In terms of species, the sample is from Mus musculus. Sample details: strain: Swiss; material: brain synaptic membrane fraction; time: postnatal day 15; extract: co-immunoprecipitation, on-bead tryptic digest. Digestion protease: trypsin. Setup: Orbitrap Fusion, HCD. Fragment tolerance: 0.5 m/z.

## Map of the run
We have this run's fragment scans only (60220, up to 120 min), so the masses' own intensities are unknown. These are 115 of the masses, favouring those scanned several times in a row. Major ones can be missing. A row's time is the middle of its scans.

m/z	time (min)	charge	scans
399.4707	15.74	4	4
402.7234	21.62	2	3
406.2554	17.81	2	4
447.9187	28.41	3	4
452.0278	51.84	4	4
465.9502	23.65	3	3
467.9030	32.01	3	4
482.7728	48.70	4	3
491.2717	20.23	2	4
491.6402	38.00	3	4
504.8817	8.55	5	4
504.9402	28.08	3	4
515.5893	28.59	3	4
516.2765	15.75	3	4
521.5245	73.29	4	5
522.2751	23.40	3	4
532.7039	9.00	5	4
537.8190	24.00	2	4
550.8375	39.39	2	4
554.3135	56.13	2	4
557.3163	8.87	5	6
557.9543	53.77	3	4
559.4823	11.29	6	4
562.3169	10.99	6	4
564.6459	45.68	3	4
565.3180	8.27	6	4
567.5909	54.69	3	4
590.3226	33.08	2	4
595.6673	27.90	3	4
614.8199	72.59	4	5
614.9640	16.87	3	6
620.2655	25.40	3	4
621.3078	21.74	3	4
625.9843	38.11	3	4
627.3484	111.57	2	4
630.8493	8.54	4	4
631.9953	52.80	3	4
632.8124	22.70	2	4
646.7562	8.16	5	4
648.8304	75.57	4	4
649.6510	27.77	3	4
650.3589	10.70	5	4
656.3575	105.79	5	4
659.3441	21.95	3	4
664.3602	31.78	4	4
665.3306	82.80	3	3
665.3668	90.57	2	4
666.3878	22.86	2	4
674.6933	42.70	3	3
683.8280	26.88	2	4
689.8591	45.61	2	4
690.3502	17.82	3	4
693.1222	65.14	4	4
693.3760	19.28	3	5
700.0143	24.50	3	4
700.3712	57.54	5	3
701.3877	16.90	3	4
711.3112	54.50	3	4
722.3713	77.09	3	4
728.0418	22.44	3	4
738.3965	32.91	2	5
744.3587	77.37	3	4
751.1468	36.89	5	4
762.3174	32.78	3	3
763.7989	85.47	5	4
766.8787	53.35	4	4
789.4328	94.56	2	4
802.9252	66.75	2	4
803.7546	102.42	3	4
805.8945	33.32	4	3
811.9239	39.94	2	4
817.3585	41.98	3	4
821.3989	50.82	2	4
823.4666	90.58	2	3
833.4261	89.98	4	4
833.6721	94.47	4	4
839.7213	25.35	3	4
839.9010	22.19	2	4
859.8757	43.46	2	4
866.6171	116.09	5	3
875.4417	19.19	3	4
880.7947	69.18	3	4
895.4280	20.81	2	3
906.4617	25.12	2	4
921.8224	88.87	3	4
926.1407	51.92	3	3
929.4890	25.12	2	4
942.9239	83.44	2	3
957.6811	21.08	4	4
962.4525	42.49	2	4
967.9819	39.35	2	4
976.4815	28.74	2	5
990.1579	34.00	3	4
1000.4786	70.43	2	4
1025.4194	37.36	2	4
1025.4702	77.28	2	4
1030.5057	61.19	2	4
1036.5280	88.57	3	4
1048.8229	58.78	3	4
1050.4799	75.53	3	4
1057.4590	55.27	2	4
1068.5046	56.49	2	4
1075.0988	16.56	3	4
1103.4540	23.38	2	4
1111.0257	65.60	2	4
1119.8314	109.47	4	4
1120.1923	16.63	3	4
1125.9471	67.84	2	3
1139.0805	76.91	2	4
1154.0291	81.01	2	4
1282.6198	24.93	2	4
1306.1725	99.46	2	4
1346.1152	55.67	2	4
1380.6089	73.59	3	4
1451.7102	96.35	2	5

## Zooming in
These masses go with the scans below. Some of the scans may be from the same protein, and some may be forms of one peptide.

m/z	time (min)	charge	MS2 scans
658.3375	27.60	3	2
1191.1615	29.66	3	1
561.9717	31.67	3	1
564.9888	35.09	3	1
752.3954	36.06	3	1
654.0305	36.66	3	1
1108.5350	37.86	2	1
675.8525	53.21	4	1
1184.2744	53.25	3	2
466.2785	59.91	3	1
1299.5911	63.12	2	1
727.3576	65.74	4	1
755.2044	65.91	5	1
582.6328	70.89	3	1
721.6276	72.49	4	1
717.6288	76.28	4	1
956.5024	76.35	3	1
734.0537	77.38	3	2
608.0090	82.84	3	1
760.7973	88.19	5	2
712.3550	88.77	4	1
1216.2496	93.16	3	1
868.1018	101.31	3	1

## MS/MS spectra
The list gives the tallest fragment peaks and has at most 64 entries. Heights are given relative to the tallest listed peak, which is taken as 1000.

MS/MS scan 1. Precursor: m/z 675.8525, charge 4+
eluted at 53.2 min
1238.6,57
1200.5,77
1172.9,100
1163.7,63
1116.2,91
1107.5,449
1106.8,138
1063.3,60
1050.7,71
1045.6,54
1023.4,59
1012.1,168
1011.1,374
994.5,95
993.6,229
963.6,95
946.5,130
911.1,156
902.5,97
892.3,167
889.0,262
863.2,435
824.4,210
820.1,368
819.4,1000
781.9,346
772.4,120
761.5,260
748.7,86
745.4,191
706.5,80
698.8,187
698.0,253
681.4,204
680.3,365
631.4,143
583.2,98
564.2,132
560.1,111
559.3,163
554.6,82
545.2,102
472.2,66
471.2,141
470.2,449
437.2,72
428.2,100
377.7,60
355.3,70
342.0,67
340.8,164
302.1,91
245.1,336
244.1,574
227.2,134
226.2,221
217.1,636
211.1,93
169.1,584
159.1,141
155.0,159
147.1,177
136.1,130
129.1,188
Call: LMLVEEELRRDHPAMAEPLPEPK (0.99)
Protein: Ras/Rap GTPase-activating protein SynGAP (Syngap1, F6SEU4)
Identified fragments:
mz,ion
147.1,y(1)
244.1,y(2)
470.2,y(4)
583.2,y(5)
680.3,y(6)
340.8,y(6)(2+)
993.6,y(17)(2+)
748.7,y(19)(3+)
781.9,y(20)(3+)
819.4,y(21)(3+)
863.2,y(22)(3+)
761.5,b(12)(2+)
564.2,b(14)(3+)
911.1,b(15)(2+)
946.5,b(16)(2+)
631.4,b(16)(3+)
1011.1,b(17)(2+)
1116.2,b(19)(2+)
129.1,y(1)-18
226.2,y(2)-18
1050.7,b(18)-18(2+)
217.1,a(2)
1107.5,b(19)-18(2+) or b(19)-17(2+)
471.2,y(4)+i
681.4,y(6)+i

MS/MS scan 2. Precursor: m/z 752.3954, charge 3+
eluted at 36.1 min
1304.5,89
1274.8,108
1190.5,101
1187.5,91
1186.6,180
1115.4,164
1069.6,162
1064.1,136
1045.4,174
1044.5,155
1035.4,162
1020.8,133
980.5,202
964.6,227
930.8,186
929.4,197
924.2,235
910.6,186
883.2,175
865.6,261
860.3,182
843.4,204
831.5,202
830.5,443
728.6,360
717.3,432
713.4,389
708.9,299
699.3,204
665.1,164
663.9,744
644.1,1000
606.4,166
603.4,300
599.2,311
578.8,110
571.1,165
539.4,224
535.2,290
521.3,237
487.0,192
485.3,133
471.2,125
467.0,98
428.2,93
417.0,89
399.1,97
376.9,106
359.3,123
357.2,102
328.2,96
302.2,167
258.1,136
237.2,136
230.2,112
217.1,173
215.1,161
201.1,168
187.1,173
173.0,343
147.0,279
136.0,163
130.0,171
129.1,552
Call: KEAGTKEEPVAADVINPM(ox)ALR (0.99)
Protein: U4/U6.U5 tri-snRNP-associated protein 1 (Sart1, Q9Z315)
Identified fragments:
mz,ion
359.3,y(3)
603.4,y(5)
302.2,y(5)(2+)
717.3,y(6)
830.5,y(7)
929.4,y(8)
1044.5,y(9)
1115.4,y(10)
1186.6,y(11)
1064.1,y(20)(2+)
258.1,b(2)
487.0,b(5)
1069.6,b(10)
535.2,b(10)(2+)
571.1,b(11)(2+)
606.4,b(12)(2+)
663.9,b(13)(2+)
713.4,b(14)(2+)
699.3,y(6)-18
230.2,a(2)
831.5,y(7)+i
1187.5,y(11)+i

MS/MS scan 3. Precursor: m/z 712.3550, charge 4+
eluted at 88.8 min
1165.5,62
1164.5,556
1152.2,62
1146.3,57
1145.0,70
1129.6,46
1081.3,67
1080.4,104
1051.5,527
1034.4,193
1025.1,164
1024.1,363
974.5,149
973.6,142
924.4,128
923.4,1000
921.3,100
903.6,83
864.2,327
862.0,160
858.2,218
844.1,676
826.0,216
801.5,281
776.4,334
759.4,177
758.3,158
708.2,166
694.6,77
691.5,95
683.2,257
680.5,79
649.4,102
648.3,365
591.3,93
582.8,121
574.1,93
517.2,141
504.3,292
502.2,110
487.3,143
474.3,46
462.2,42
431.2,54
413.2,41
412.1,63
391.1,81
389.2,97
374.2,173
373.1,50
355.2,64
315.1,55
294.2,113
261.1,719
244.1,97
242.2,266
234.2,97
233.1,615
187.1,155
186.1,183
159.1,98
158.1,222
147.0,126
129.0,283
Call: AGEGNEEISNMIHSYIKEIEDLRAK (0.99)
Protein: Kinesin-like protein KIF21A (Kif21a, Q9QXL2)
Identified fragments:
mz,ion
147.0,y(1)
374.2,y(3)
487.3,y(4)
973.6,y(8)
801.5,y(13)(2+)
858.2,y(14)(2+)
923.4,y(15)(2+)
1024.1,y(17)(2+)
1080.4,y(18)(2+)
1145.0,y(19)(2+)
864.2,y(22)(3+)
129.0,b(2)
315.1,b(4)
412.1,b(5)-17
708.2,prec-18(4+)

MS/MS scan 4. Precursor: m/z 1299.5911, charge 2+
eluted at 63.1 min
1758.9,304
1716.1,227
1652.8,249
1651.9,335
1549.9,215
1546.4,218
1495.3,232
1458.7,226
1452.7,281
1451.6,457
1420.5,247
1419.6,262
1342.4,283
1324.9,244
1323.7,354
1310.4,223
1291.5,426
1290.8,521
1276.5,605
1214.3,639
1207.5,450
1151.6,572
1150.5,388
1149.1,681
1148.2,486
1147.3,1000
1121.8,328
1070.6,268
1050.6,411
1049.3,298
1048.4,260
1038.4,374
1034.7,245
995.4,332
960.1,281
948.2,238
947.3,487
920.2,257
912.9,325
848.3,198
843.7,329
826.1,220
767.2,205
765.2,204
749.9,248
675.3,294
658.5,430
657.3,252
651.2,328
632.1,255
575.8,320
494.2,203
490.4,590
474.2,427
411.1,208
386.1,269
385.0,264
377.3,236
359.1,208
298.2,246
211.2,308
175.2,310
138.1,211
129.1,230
Call: KTEDSASEVTVEDSGESLEDLMAR (0.99)
Protein: Ubiquitin-like modifier-activating enzyme 5 (Uba5, Q8VE47)
Identified fragments:
mz,ion
175.2,y(1)
377.3,y(3)
490.4,y(4)
1207.5,y(11)
1451.6,y(13)
1651.9,y(15)
359.1,b(3)
474.2,b(4)
632.1,b(6)
848.3,b(8)
947.3,b(9)
1048.4,b(10)
1147.3,b(11)
1276.5,b(12)
1290.8,prec-18(2+)
1291.5,prec-17(2+)
948.2,b(9)+i
1148.2,b(11)+i
1452.7,y(13)+i
1652.8,y(15)+i

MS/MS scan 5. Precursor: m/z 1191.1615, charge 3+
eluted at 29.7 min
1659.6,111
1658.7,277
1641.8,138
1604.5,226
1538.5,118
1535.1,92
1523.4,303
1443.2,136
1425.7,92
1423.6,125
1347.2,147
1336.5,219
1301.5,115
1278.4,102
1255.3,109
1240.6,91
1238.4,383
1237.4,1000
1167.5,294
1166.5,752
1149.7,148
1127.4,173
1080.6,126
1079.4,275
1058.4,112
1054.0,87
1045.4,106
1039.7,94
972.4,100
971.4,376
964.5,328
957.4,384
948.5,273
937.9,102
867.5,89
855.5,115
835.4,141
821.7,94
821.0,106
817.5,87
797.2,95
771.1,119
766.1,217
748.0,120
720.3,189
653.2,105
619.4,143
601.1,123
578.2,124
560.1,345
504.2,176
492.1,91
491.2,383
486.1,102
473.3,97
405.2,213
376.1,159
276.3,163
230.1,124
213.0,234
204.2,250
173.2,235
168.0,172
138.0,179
Call: TVSTQHSTESQDNDQPDYDSVASDEDTDVETR (0.99)
Protein: ARF GTPase-activating protein GIT2 (Git2, Q9JLQ2)
Identified fragments:
mz,ion
276.3,y(2)
405.2,y(3)
504.2,y(4)
720.3,y(6)
835.4,y(7)
964.5,y(8)
1079.4,y(9)
1166.5,y(10)
1237.4,y(11)
1336.5,y(12)
1423.6,y(13)
1538.5,y(14)
957.4,y(17)(2+)
971.4,b(9)
1058.4,b(10)
766.1,b(14)(2+)
1658.7,b(15)
1535.1,b(28)(2+)
948.5,y(17)-18(2+)
619.4,y(5) or y(11)(2+)
1301.5,b(12) or y(23)(2+)
972.4,b(9)+i
1167.5,y(10)+i
1238.4,y(11)+i
1659.6,b(15)+i

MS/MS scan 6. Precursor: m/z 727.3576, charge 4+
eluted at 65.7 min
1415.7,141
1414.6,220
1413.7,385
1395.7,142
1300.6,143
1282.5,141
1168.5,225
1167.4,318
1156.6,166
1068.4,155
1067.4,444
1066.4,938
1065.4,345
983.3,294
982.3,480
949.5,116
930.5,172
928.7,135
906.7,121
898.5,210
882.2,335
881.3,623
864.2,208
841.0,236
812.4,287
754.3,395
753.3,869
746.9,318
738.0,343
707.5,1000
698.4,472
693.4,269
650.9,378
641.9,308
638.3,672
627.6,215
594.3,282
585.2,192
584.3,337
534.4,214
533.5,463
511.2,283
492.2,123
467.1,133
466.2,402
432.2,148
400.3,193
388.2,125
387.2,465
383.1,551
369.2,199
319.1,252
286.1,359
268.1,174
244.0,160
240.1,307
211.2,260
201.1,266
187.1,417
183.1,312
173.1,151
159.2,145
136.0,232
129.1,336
Call: EKEVIMRADDLLPLGDQTQDGDFGSR isolated at M+1 (0.99)
Protein: U4/U6.U5 tri-snRNP-associated protein 1 (Sart1, Q9Z315)
Identified fragments:
mz,ion
319.1,y(3)
466.2,y(4)
638.3,y(6)
753.3,y(7)
881.3,y(8)
982.3,y(9)
1282.5,y(12)
698.4,y(13)(2+)
746.9,y(14)(2+)
387.2,b(3)
594.3,b(10)(2+)
1300.6,b(11)
650.9,b(11)(2+)
1413.7,b(12)
707.5,b(12)(2+)
812.4,b(14)(2+)
841.0,b(15)(2+)
898.5,b(16)(2+)
864.2,y(8)-17
240.1,b(2)-18
369.2,b(3)-18
244.0,y(2)-18 or b(4)(2+)
1395.7,y(13) or b(12)-18
388.2,b(3)+i
467.1,y(4)+i
754.3,y(7)+i
882.2,y(8)+i
983.3,y(9)+i
1414.6,b(12)+i

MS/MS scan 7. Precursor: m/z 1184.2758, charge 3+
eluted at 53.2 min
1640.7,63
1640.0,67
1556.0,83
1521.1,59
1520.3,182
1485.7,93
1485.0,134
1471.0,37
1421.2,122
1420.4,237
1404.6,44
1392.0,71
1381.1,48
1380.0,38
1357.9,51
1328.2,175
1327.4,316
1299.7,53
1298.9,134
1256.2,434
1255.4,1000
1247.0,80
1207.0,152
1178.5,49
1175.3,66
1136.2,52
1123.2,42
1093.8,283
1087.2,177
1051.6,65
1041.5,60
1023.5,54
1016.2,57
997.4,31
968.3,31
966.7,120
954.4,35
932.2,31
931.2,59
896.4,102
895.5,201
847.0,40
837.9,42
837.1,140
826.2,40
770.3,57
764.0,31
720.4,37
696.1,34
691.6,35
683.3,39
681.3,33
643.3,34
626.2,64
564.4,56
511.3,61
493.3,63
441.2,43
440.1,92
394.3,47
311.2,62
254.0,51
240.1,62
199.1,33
Call: no peptide assigned

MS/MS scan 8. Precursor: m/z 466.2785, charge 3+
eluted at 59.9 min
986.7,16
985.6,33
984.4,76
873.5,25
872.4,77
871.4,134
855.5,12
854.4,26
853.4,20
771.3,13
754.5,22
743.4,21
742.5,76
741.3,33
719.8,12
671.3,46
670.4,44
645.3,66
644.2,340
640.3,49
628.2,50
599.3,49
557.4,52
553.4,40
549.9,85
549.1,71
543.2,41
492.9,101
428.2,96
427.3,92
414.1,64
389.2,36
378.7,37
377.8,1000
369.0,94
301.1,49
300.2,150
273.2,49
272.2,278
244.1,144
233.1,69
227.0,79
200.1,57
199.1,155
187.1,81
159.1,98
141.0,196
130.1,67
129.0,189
Call: LWIIEAKDLAPK (0.99)
Protein: RAS protein activator like 2 (Rasal2, E9PW37)
Identified fragments:
mz,ion
244.1,y(2)
428.2,y(4)
543.2,y(5)
671.3,y(6)
742.5,y(7)
871.4,y(8)
984.4,y(9)
492.9,y(9)(2+)
300.2,b(2)
854.4,b(7)
129.0,y(1)-18
227.0,y(2)-17
427.3,y(8)-18(2+)
272.2,a(2) or y(5)(2+)
159.1,imm W
743.4,y(7)+i
855.5,b(7)+i
872.4,y(8)+i
985.6,y(9)+i

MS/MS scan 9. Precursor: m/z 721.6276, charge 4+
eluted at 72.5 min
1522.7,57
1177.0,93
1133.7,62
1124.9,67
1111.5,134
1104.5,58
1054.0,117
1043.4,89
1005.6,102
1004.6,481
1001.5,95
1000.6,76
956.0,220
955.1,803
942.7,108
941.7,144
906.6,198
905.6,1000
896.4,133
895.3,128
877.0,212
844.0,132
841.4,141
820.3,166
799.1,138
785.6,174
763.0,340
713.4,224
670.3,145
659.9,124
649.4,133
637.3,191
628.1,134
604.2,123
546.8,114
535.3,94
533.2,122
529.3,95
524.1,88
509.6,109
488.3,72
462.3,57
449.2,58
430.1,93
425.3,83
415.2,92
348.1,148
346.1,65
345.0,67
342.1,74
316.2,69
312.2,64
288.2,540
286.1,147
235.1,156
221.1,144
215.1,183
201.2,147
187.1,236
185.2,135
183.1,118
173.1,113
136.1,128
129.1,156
Call: M(ox)SINAEDVVVGDLVEVKGGDRIPADLR (0.99)
Protein: Sodium/potassium-transporting ATPase subunit alpha-1 (Atp1a1, Q8VDN2)
Identified fragments:
mz,ion
288.2,y(2)
286.1,y(5)(2+)
535.3,y(10)(2+)
713.4,y(13)(2+)
763.0,y(14)(2+)
546.8,y(15)(3+)
877.0,y(16)(2+)
905.6,y(17)(2+)
604.2,y(17)(3+)
955.1,y(18)(2+)
637.3,y(18)(3+)
1004.6,y(19)(2+)
670.3,y(19)(3+)
1054.0,y(20)(2+)
1111.5,y(21)(2+)
235.1,b(2)
348.1,b(3)
462.3,b(4)
533.2,b(5)
488.3,b(9)(2+)
844.0,b(16)(2+)

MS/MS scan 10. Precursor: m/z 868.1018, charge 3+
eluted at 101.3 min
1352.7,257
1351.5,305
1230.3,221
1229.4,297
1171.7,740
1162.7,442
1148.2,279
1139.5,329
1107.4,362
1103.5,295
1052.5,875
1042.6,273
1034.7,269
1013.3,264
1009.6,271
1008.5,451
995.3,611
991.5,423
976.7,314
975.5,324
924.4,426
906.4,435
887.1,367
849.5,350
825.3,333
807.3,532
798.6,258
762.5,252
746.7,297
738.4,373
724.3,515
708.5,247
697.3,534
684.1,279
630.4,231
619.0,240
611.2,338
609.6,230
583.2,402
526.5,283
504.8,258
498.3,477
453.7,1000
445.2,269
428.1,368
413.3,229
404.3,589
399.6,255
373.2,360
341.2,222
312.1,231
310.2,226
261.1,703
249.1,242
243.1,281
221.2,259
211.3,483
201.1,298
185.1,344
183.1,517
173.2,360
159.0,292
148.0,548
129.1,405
Call: HSEASVLTVAGLADLFTKENEELE (0.99)
Protein: E3 ubiquitin-protein ligase SHPRH (Shprh, Q7TPQ3)
Identified fragments:
mz,ion
148.0,y(1)
261.1,y(2)
991.5,y(8)
684.1,y(11)(2+)
611.2,b(6)
724.3,b(7)
825.3,b(8)
413.3,b(8)(2+)
924.4,b(9)
498.3,b(10)(2+)
1052.5,b(11)
583.2,b(12)(2+)
619.0,b(13)(2+)
1042.6,b(20)(2+)
1107.4,b(21)(2+)
738.4,b(21)(3+)
1171.7,b(22)(2+)
243.1,y(2)-18
906.4,b(9)-18
1162.7,b(22)-18(2+)

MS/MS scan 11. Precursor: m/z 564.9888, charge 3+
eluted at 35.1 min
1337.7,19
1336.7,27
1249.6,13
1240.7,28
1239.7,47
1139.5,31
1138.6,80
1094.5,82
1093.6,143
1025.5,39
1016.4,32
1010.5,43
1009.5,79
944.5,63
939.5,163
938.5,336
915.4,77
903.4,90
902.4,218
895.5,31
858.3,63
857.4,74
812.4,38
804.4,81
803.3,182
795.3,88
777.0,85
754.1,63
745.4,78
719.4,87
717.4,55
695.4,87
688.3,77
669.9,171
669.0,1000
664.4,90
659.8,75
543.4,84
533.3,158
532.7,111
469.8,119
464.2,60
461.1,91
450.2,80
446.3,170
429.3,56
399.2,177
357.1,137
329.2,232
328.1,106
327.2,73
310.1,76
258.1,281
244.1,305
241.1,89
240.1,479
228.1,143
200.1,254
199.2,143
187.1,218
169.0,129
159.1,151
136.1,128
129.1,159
Call: VSAVPTEAPEVAKGIPK (0.99)
Protein: Protein unc-13 homolog A (Unc13a, Q4KUS2)
Identified fragments:
mz,ion
244.1,y(2)
938.5,y(9)
469.8,y(9)(2+)
1009.5,y(10)
1138.6,y(11)
1239.7,y(12)
446.3,y(13)(3+)
754.1,y(15)(2+)
187.1,b(2)
258.1,b(3)
129.1,y(1)-18
695.4,y(7)-17
169.0,b(2)-18
240.1,b(3)-18
159.1,a(2)
329.2,a(4)
357.1,b(4) or y(3)
669.0,y(13)(2+) or b(14)(2+)
939.5,y(9)+i
1010.5,y(10)+i
1139.5,y(11)+i
1240.7,y(12)+i

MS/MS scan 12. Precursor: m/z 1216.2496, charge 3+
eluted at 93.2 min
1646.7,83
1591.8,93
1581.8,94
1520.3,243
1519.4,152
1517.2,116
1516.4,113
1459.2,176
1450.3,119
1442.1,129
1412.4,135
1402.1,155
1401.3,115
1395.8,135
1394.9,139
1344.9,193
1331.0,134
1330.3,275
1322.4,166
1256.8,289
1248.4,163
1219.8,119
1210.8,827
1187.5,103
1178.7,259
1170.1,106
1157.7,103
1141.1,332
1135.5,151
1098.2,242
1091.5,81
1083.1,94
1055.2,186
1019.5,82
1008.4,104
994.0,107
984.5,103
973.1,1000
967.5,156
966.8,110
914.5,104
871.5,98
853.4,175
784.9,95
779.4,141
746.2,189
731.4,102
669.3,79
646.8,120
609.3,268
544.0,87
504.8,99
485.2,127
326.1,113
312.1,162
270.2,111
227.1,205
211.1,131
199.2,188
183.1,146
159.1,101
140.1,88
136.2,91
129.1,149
Call: LLEEMDQEFGVSTLVEEEFEQRRQDLYSAR (0.90)
Protein: U4/U6.U5 tri-snRNP-associated protein 1 (Sart1, Q9Z315)
Identified fragments:
mz,ion
609.3,y(5)
1008.4,y(8)
504.8,y(8)(2+)
784.9,y(12)(2+)
1256.8,y(21)(2+)
1330.3,y(22)(2+)
1394.9,y(23)(2+)
973.1,y(24)(3+)
1516.4,y(25)(2+)
1581.8,y(26)(2+)
1055.2,y(26)(3+)
1646.7,y(27)(2+)
1098.2,y(27)(3+)
1141.1,y(28)(3+)
227.1,b(2)
485.2,b(4)
731.4,b(6)
1135.5,b(9)
199.2,a(2)
1178.7,y(19)(2+) or y(29)(3+)
136.2,imm Y

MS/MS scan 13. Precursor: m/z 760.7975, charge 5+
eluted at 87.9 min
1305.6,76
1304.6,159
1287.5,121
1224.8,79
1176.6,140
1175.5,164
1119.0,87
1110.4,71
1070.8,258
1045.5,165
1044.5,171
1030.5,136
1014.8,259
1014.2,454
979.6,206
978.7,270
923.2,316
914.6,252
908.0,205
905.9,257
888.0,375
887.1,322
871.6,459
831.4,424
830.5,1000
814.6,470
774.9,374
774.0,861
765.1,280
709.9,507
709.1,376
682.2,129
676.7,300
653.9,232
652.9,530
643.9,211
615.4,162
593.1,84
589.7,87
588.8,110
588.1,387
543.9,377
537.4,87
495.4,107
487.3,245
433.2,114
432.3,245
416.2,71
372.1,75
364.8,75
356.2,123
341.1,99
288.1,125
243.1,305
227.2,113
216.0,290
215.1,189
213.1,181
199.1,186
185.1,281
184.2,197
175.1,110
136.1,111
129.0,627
Call: IVKPNGEKPDEFESGISQALLELEMNSDLKAQLR isolated at M+1 (0.65); IVKPN(deam)GEKPDEFESGISQALLELEMNSDLKAQLR (0.15); something else (0.20)
Protein: Small ribosomal subunit protein eS7 (Rps7, P62082), if the peptide is right
Identified fragments (first sequence):
mz,ion
175.1,y(1)
288.1,y(2)
416.2,y(3)
487.3,y(4)
615.4,y(5)
364.8,y(6)(2+)
1044.5,y(9)
1175.5,y(10)
1304.6,y(11)
774.0,y(13)(2+)
830.5,y(14)(2+)
887.1,y(15)(2+)
1030.5,y(18)(2+)
908.0,y(24)(3+)
213.1,b(2)
341.1,b(3)
814.6,b(15)(2+)
914.6,b(17)(2+)
1014.2,b(19)(2+)
676.7,b(19)(3+)
1070.8,b(20)(2+)
185.1,a(2)
652.9,b(18)(3+) or y(11)(2+)
978.7,b(18)(2+) or y(26)(3+)
1176.6,y(10)+i
1305.6,y(11)+i

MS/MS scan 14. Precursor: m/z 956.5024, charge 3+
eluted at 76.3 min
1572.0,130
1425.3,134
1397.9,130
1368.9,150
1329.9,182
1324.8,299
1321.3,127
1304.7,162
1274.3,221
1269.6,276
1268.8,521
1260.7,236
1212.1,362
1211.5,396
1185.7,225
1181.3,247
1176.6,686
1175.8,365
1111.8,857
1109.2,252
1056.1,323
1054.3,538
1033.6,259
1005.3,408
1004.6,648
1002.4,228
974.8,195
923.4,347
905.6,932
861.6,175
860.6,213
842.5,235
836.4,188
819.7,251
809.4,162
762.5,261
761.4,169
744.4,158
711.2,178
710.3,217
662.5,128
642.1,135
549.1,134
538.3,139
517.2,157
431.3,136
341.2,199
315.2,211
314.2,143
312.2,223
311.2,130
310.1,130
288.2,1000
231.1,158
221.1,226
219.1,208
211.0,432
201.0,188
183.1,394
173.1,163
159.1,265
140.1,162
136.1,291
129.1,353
Compared with scan 9, this peptide measures about 16.00 Da lighter. Recurring here: scan 9's y(2), y(17)(2+), y(19)(2+), y(20)(2+) and y(21)(2+). Moved by the same mass, divided by the ion's charge: scan 9's b(2) to 219.1, b(5) to 517.2, b(16)(2+) to 836.4.
Call: MSINAEDVVVGDLVEVKGGDRIPADLR (0.99)
Protein: Sodium/potassium-transporting ATPase subunit alpha-1 (Atp1a1, Q8VDN2)
Identified fragments:
mz,ion
288.2,y(2)
819.7,y(15)(2+)
905.6,y(17)(2+)
1004.6,y(19)(2+)
1054.3,y(20)(2+)
1111.8,y(21)(2+)
1176.6,y(22)(2+)
1211.5,y(23)(2+)
1268.8,y(24)(2+)
1368.9,y(26)(2+)
219.1,b(2)
517.2,b(5)
761.4,b(7)
860.6,b(8)
836.4,b(16)(2+)
201.0,b(2)-18
314.2,b(3)-18
842.5,b(8)-18

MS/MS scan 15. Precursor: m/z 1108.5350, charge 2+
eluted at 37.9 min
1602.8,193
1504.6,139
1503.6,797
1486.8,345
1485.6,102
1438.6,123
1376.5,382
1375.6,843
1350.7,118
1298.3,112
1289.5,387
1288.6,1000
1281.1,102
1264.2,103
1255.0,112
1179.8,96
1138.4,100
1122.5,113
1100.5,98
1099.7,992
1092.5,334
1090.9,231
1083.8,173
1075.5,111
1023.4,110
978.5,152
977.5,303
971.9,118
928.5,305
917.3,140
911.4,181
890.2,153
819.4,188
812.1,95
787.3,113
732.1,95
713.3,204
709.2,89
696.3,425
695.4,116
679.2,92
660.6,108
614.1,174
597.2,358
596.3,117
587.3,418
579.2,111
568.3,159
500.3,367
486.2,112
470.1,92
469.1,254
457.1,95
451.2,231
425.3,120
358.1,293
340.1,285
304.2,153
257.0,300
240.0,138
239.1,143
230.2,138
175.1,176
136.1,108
Call: QQTQQVQSPVDSATMSPVER (0.99)
Protein: RAS protein activator like 2 (Rasal2, E9PW37)
Identified fragments:
mz,ion
175.1,y(1)
304.2,y(2)
500.3,y(4)
587.3,y(5)
819.4,y(7)
977.5,y(9)
1092.5,y(10)
1288.6,y(12)
1375.6,y(13)
1503.6,y(14)
1602.8,y(15)
257.0,b(2)
358.1,b(3)
486.2,b(4)
614.1,b(5)
713.3,b(6)
928.5,b(8)
1075.5,y(10)-17
1485.6,y(14)-18
239.1,b(2)-18
340.1,b(3)-18
469.1,b(4)-17
596.3,b(5)-18
597.2,b(5)-17
695.4,b(6)-18
696.3,b(6)-17
911.4,b(8)-17
1099.7,prec-18(2+)
470.1,b(4)-17+i
978.5,y(9)+i
1289.5,y(12)+i
1376.5,y(13)+i
1504.6,y(14)+i

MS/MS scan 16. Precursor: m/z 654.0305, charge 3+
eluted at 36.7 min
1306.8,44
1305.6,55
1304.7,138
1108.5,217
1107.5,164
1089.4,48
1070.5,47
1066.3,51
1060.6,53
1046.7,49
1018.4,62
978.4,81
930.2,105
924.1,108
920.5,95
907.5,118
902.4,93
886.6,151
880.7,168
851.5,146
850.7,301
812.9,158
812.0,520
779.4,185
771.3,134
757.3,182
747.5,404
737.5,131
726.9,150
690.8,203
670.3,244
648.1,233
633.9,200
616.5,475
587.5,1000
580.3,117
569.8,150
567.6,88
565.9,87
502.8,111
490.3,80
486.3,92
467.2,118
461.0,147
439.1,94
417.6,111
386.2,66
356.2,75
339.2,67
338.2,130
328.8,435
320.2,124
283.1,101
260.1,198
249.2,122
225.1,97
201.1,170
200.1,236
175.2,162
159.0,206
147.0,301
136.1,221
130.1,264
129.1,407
Call: LSHELLEAFHNRGPVIK (0.99)
Protein: Small ribosomal subunit protein uS7m (Mrps7, Q80X85)
Identified fragments:
mz,ion
147.0,y(1)
260.1,y(2)
920.5,y(8)
569.8,y(10)(2+)
690.8,y(12)(2+)
747.5,y(13)(2+)
812.0,y(14)(2+)
880.7,y(15)(2+)
587.5,y(15)(3+)
924.1,y(16)(2+)
616.5,y(16)(3+)
338.2,b(3)
467.2,b(4)
580.3,b(5)
850.7,b(15)(2+)
907.5,b(16)(2+)
129.1,y(1)-18
320.2,b(3)-18
461.0,y(8)(2+) or y(12)(3+)
648.1,prec-18(3+)

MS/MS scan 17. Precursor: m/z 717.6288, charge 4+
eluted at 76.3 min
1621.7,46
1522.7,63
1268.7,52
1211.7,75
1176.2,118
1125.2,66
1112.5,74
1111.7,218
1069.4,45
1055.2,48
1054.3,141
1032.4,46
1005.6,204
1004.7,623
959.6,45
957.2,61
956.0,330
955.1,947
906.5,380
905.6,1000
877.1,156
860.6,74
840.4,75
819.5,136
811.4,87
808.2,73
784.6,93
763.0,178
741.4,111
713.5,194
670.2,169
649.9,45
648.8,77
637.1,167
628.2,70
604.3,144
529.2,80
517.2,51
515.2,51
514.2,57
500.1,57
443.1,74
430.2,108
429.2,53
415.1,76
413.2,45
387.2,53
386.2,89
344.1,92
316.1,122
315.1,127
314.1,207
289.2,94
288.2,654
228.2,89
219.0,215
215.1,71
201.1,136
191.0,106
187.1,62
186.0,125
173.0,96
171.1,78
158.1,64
The same neutral mass as scan 14, at another charge and at about the same time. Shared peaks include that scan's y(15)(2+), y(17)(2+), y(19)(2+), y(20)(2+), y(21)(2+), y(22)(2+), y(23)(2+) and y(24)(2+).
Call: MSINAEDVVVGDLVEVKGGDRIPADLR (0.99)
Protein: Sodium/potassium-transporting ATPase subunit alpha-1 (Atp1a1, Q8VDN2)
Identified fragments:
mz,ion
288.2,y(2)
840.4,y(7)
1069.4,y(10)
648.8,y(12)(2+)
763.0,y(14)(2+)
819.5,y(15)(2+)
877.1,y(16)(2+)
905.6,y(17)(2+)
604.3,y(17)(3+)
955.1,y(18)(2+)
637.1,y(18)(3+)
1004.7,y(19)(2+)
670.2,y(19)(3+)
1054.3,y(20)(2+)
1111.7,y(21)(2+)
741.4,y(21)(3+)
1176.2,y(22)(2+)
784.6,y(22)(3+)
1211.7,y(23)(2+)
808.2,y(23)(3+)
1268.7,y(24)(2+)
219.0,b(2)
517.2,b(5)
959.6,b(9)
158.1,y(1)-17
386.2,y(3)-17
201.1,b(2)-18
314.1,b(3)-18
429.2,b(4)-17
500.1,b(5)-17
628.2,b(6)-18
191.0,a(2)

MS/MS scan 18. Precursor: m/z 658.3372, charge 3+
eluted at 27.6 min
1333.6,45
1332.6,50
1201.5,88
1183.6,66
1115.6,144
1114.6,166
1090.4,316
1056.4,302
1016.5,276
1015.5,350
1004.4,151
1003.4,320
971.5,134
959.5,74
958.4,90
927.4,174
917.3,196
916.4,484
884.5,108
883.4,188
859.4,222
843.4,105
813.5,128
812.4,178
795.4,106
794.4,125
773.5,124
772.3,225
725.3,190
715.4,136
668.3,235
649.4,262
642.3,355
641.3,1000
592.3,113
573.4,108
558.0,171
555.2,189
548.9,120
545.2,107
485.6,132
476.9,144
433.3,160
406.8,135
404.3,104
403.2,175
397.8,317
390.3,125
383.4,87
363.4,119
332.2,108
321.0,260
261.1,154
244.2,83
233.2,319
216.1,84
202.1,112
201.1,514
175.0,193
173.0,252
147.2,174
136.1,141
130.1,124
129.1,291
Call: QRAAGALGSASSGSMPNLAAR (0.98)
Protein: FERM domain-containing protein 4A (Frmd4a, Q8BIE6)
Identified fragments:
mz,ion
175.0,y(1)
641.3,y(6)
772.3,y(7)
859.4,y(8)
916.4,y(9)
1003.4,y(10)
1090.4,y(11)
555.2,b(6)
668.3,b(7)
725.3,b(8)
363.4,b(8)(2+)
812.4,b(9)
406.8,b(9)(2+)
883.4,b(10)
485.6,b(11)(2+)
1114.6,b(13)
558.0,b(13)(2+)
1201.5,b(14)
1332.6,b(15)
715.4,b(16)(2+)
794.4,b(9)-18
433.3,b(10)-18(2+)
548.9,b(13)-18(2+)
1183.6,b(14)-18
592.3,b(14)-18(2+)
642.3,y(6)+i
773.5,y(7)+i
884.5,b(10)+i
917.3,y(9)+i
1004.4,y(10)+i
1115.6,b(13)+i
1333.6,b(15)+i

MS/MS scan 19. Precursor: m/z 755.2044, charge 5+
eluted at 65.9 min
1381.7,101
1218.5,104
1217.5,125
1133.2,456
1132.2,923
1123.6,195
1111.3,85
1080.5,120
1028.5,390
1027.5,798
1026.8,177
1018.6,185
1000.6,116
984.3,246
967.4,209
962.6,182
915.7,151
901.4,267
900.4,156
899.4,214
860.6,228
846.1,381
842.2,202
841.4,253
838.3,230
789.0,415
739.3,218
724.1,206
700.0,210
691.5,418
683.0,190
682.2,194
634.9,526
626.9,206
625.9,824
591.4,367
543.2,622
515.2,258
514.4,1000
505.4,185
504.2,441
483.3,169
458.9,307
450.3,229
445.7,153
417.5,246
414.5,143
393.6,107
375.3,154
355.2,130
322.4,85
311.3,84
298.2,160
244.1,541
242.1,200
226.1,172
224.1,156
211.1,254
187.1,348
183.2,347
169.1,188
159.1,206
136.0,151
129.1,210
Call: RPLHPALNQPGSLQPLSFQNPVYHLNNPVPAMPK (0.99)
Protein: RAS protein activator like 2 (Rasal2, E9PW37)
Identified fragments:
mz,ion
244.1,y(2)
375.3,y(3)
543.2,y(5)
739.3,y(7)
967.4,y(9)
1080.5,y(10)
1217.5,y(11)
789.0,y(14)(2+)
846.1,y(15)(2+)
1026.8,y(18)(2+)
1132.2,y(20)(2+)
504.2,b(4)
393.6,b(7)(2+)
899.4,b(8)
450.3,b(8)(2+)
1027.5,b(9)
514.4,b(9)(2+)
591.4,b(11)(2+)
634.9,b(12)(2+)
1381.7,b(13)
691.5,b(13)(2+)
860.6,b(16)(2+)
129.1,a(1) or y(1)-18
226.1,a(2) or y(2)-18
136.0,imm Y
505.4,b(4)+i
900.4,b(8)+i
1028.5,b(9)+i
1218.5,y(11)+i

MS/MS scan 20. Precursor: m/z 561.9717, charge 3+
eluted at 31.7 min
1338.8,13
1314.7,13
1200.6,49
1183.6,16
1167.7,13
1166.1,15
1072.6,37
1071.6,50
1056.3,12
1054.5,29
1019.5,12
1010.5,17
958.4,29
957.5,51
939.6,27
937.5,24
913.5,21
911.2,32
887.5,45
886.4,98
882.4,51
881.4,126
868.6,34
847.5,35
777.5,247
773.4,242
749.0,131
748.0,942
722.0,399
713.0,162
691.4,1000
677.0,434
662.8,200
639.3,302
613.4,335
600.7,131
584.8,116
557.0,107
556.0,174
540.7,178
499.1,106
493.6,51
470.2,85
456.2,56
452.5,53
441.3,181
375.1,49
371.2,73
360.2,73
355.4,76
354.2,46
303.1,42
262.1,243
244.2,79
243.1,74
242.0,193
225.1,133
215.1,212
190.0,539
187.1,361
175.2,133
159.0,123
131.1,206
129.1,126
Call: LQEIENAINENRIK (0.99)
Protein: FERM domain-containing protein 4A (Frmd4a, Q8BIE6)
Identified fragments:
mz,ion
131.1,y(2)(2+)
773.4,y(6)
886.4,y(7)
957.5,y(8)
1071.6,y(9)
1200.6,y(10)
600.7,y(10)(2+)
722.0,y(12)(2+)
242.0,b(2)
371.2,b(3)
613.4,b(5)
129.1,y(1)-18
939.6,y(8)-18
470.2,y(8)-18(2+)
1054.5,y(9)-17
225.1,b(2)-17
354.2,b(3)-17
713.0,b(12)(2+) or y(12)-18(2+)
556.0,prec-18(3+)
887.5,y(7)+i
958.4,y(8)+i
1072.6,y(9)+i

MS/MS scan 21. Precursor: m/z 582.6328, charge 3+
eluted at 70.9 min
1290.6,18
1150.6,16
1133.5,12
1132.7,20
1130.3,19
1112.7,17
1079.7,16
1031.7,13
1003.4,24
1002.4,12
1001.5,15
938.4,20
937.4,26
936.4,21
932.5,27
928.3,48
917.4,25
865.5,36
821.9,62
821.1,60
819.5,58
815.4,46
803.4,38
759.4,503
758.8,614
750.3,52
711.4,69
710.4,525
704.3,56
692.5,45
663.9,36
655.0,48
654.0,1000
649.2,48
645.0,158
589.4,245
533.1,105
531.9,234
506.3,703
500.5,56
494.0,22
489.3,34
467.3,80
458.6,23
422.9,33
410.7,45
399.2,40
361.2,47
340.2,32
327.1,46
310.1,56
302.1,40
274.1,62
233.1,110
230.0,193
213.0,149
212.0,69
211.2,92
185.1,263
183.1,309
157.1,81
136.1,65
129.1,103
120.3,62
Call: DNPIEDELVFRVGSR (0.99)
Protein: Tripartite motif-containing protein 3 (Trim3, Q9R1R2)
Identified fragments:
mz,ion
361.2,y(6)(2+)
410.7,y(7)(2+)
467.3,y(8)(2+)
531.9,y(9)(2+)
589.4,y(10)(2+)
654.0,y(11)(2+)
710.4,y(12)(2+)
758.8,y(13)(2+)
506.3,y(13)(3+)
230.0,b(2)
327.1,b(3)
157.1,y(1)-18
302.1,y(3)-17
645.0,y(11)-18(2+)
213.0,b(2)-17
310.1,b(3)-17
120.3,imm F

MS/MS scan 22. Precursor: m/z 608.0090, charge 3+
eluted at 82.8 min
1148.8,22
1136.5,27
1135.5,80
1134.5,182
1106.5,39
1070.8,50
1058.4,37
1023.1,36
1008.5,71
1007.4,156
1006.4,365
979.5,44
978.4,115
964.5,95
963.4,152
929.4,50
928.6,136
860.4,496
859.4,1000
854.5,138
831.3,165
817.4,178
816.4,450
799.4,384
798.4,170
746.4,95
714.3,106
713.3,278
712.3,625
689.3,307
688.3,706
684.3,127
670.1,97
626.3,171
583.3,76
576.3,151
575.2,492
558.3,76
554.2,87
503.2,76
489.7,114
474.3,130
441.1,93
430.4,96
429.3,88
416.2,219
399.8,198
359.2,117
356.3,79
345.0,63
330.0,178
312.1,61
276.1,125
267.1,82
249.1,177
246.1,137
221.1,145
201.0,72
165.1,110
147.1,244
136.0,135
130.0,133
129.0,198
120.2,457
Call: LLREAEFFQLTDLVK (0.99)
Protein: BTB/POZ domain-containing protein KCTD8 (Kctd8, Q50H33)
Identified fragments:
mz,ion
147.1,y(1)
246.1,y(2)
359.2,y(3)
474.3,y(4)
575.2,y(5)
688.3,y(6)
816.4,y(7)
963.4,y(8)
798.4,y(13)(2+)
583.3,b(5)
712.3,b(6)
859.4,b(7)
430.4,b(7)(2+)
1006.4,b(8)
1134.5,b(9)
129.0,y(1)-18
558.3,y(5)-17
799.4,y(7)-17
399.8,y(7)-18(2+)
684.3,a(6)
1106.5,a(9)
120.2,imm F
576.3,y(5)+i
689.3,y(6)+i
713.3,b(6)+i
817.4,y(7)+i
860.4,b(7)+i
964.5,y(8)+i
1007.4,b(8)+i
1135.5,b(9)+i

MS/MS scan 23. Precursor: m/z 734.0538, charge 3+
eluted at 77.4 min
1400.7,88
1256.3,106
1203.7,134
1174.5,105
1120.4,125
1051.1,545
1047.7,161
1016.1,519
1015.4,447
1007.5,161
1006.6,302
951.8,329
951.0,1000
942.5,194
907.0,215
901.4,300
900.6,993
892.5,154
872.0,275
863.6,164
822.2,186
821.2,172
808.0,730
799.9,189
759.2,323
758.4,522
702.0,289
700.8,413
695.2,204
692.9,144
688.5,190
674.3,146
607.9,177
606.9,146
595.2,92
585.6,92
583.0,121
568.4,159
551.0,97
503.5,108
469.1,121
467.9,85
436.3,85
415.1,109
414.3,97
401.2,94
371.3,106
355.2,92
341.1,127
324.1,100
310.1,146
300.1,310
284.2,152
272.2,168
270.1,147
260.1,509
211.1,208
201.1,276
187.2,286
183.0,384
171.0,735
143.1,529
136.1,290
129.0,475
Call: VAETGQVDGELIRSLEQDLK (0.99)
Protein: Microtubule cross-linking factor 1 (Mtcl1, Q3UHU5)
Identified fragments:
mz,ion
260.1,y(2)
503.5,y(4)
607.9,y(10)(2+)
1400.7,y(12)
700.8,y(12)(2+)
467.9,y(12)(3+)
758.4,y(13)(2+)
808.0,y(14)(2+)
872.0,y(15)(2+)
900.6,y(16)(2+)
951.0,y(17)(2+)
1015.4,y(18)(2+)
1051.1,y(19)(2+)
171.0,b(2)
300.1,b(3)
401.2,b(4)
606.9,b(12)(2+)
129.0,y(1)-18
568.4,b(6)-18
143.1,a(2)
272.2,a(3)

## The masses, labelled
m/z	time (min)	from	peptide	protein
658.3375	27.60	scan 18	QRAAGALGSASSGSMPNLAAR	Frmd4a
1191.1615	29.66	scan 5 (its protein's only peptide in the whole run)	TVSTQHSTESQDNDQPDYDSVASDEDTDVETR	Git2 (rests on one peptide)
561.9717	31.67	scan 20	LQEIENAINENRIK	Frmd4a
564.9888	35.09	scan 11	VSAVPTEAPEVAKGIPK	Unc13a
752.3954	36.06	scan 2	KEAGTKEEPVAADVINPM(ox)ALR	Sart1
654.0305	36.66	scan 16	LSHELLEAFHNRGPVIK	Mrps7
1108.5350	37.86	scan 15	QQTQQVQSPVDSATMSPVER	Rasal2
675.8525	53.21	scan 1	LMLVEEELRRDHPAMAEPLPEPK	Syngap1
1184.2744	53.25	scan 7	no label	-
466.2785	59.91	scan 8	LWIIEAKDLAPK	Rasal2
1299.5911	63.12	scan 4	KTEDSASEVTVEDSGESLEDLMAR	Uba5
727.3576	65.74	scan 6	EKEVIMRADDLLPLGDQTQDGDFGSR isolated at M+1	Sart1
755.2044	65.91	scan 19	RPLHPALNQPGSLQPLSFQNPVYHLNNPVPAMPK	Rasal2
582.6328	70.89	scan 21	DNPIEDELVFRVGSR	Trim3
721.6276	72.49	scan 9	M(ox)SINAEDVVVGDLVEVKGGDRIPADLR	Atp1a1
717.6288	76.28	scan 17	MSINAEDVVVGDLVEVKGGDRIPADLR	Atp1a1
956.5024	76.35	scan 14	MSINAEDVVVGDLVEVKGGDRIPADLR	Atp1a1
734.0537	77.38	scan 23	VAETGQVDGELIRSLEQDLK	Mtcl1
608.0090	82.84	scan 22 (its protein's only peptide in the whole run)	LLREAEFFQLTDLVK	Kctd8 (rests on one peptide)
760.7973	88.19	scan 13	IVKPNGEKPDEFESGISQALLELEMNSDLKAQLR isolated at M+1 (uncertain)	Rps7, if the peptide is right
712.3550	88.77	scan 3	AGEGNEEISNMIHSYIKEIEDLRAK	Kif21a
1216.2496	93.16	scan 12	LLEEMDQEFGVSTLVEEEFEQRRQDLYSAR	Sart1
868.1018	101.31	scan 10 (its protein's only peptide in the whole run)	HSEASVLTVAGLADLFTKENEELE	Shprh (rests on one peptide)

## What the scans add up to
- Scans 2, 6 and 12: 3 peptides of U4/U6.U5 tri-snRNP-associated protein 1 (Sart1, Q9Z315). These scans cover residues 142-162, 223-252 and 413-438 of its 806 residues.
- Scans 8, 15 and 19: 3 peptides of RAS protein activator like 2 (Rasal2, E9PW37). These scans cover residues 320-331, 911-944 and 1086-1105 of its 1286 residues.
- Scans 18 and 20: 2 peptides of FERM domain-containing protein 4A (Frmd4a, Q8BIE6). These scans cover residues 492-505 and 772-792 of its 1020 residues.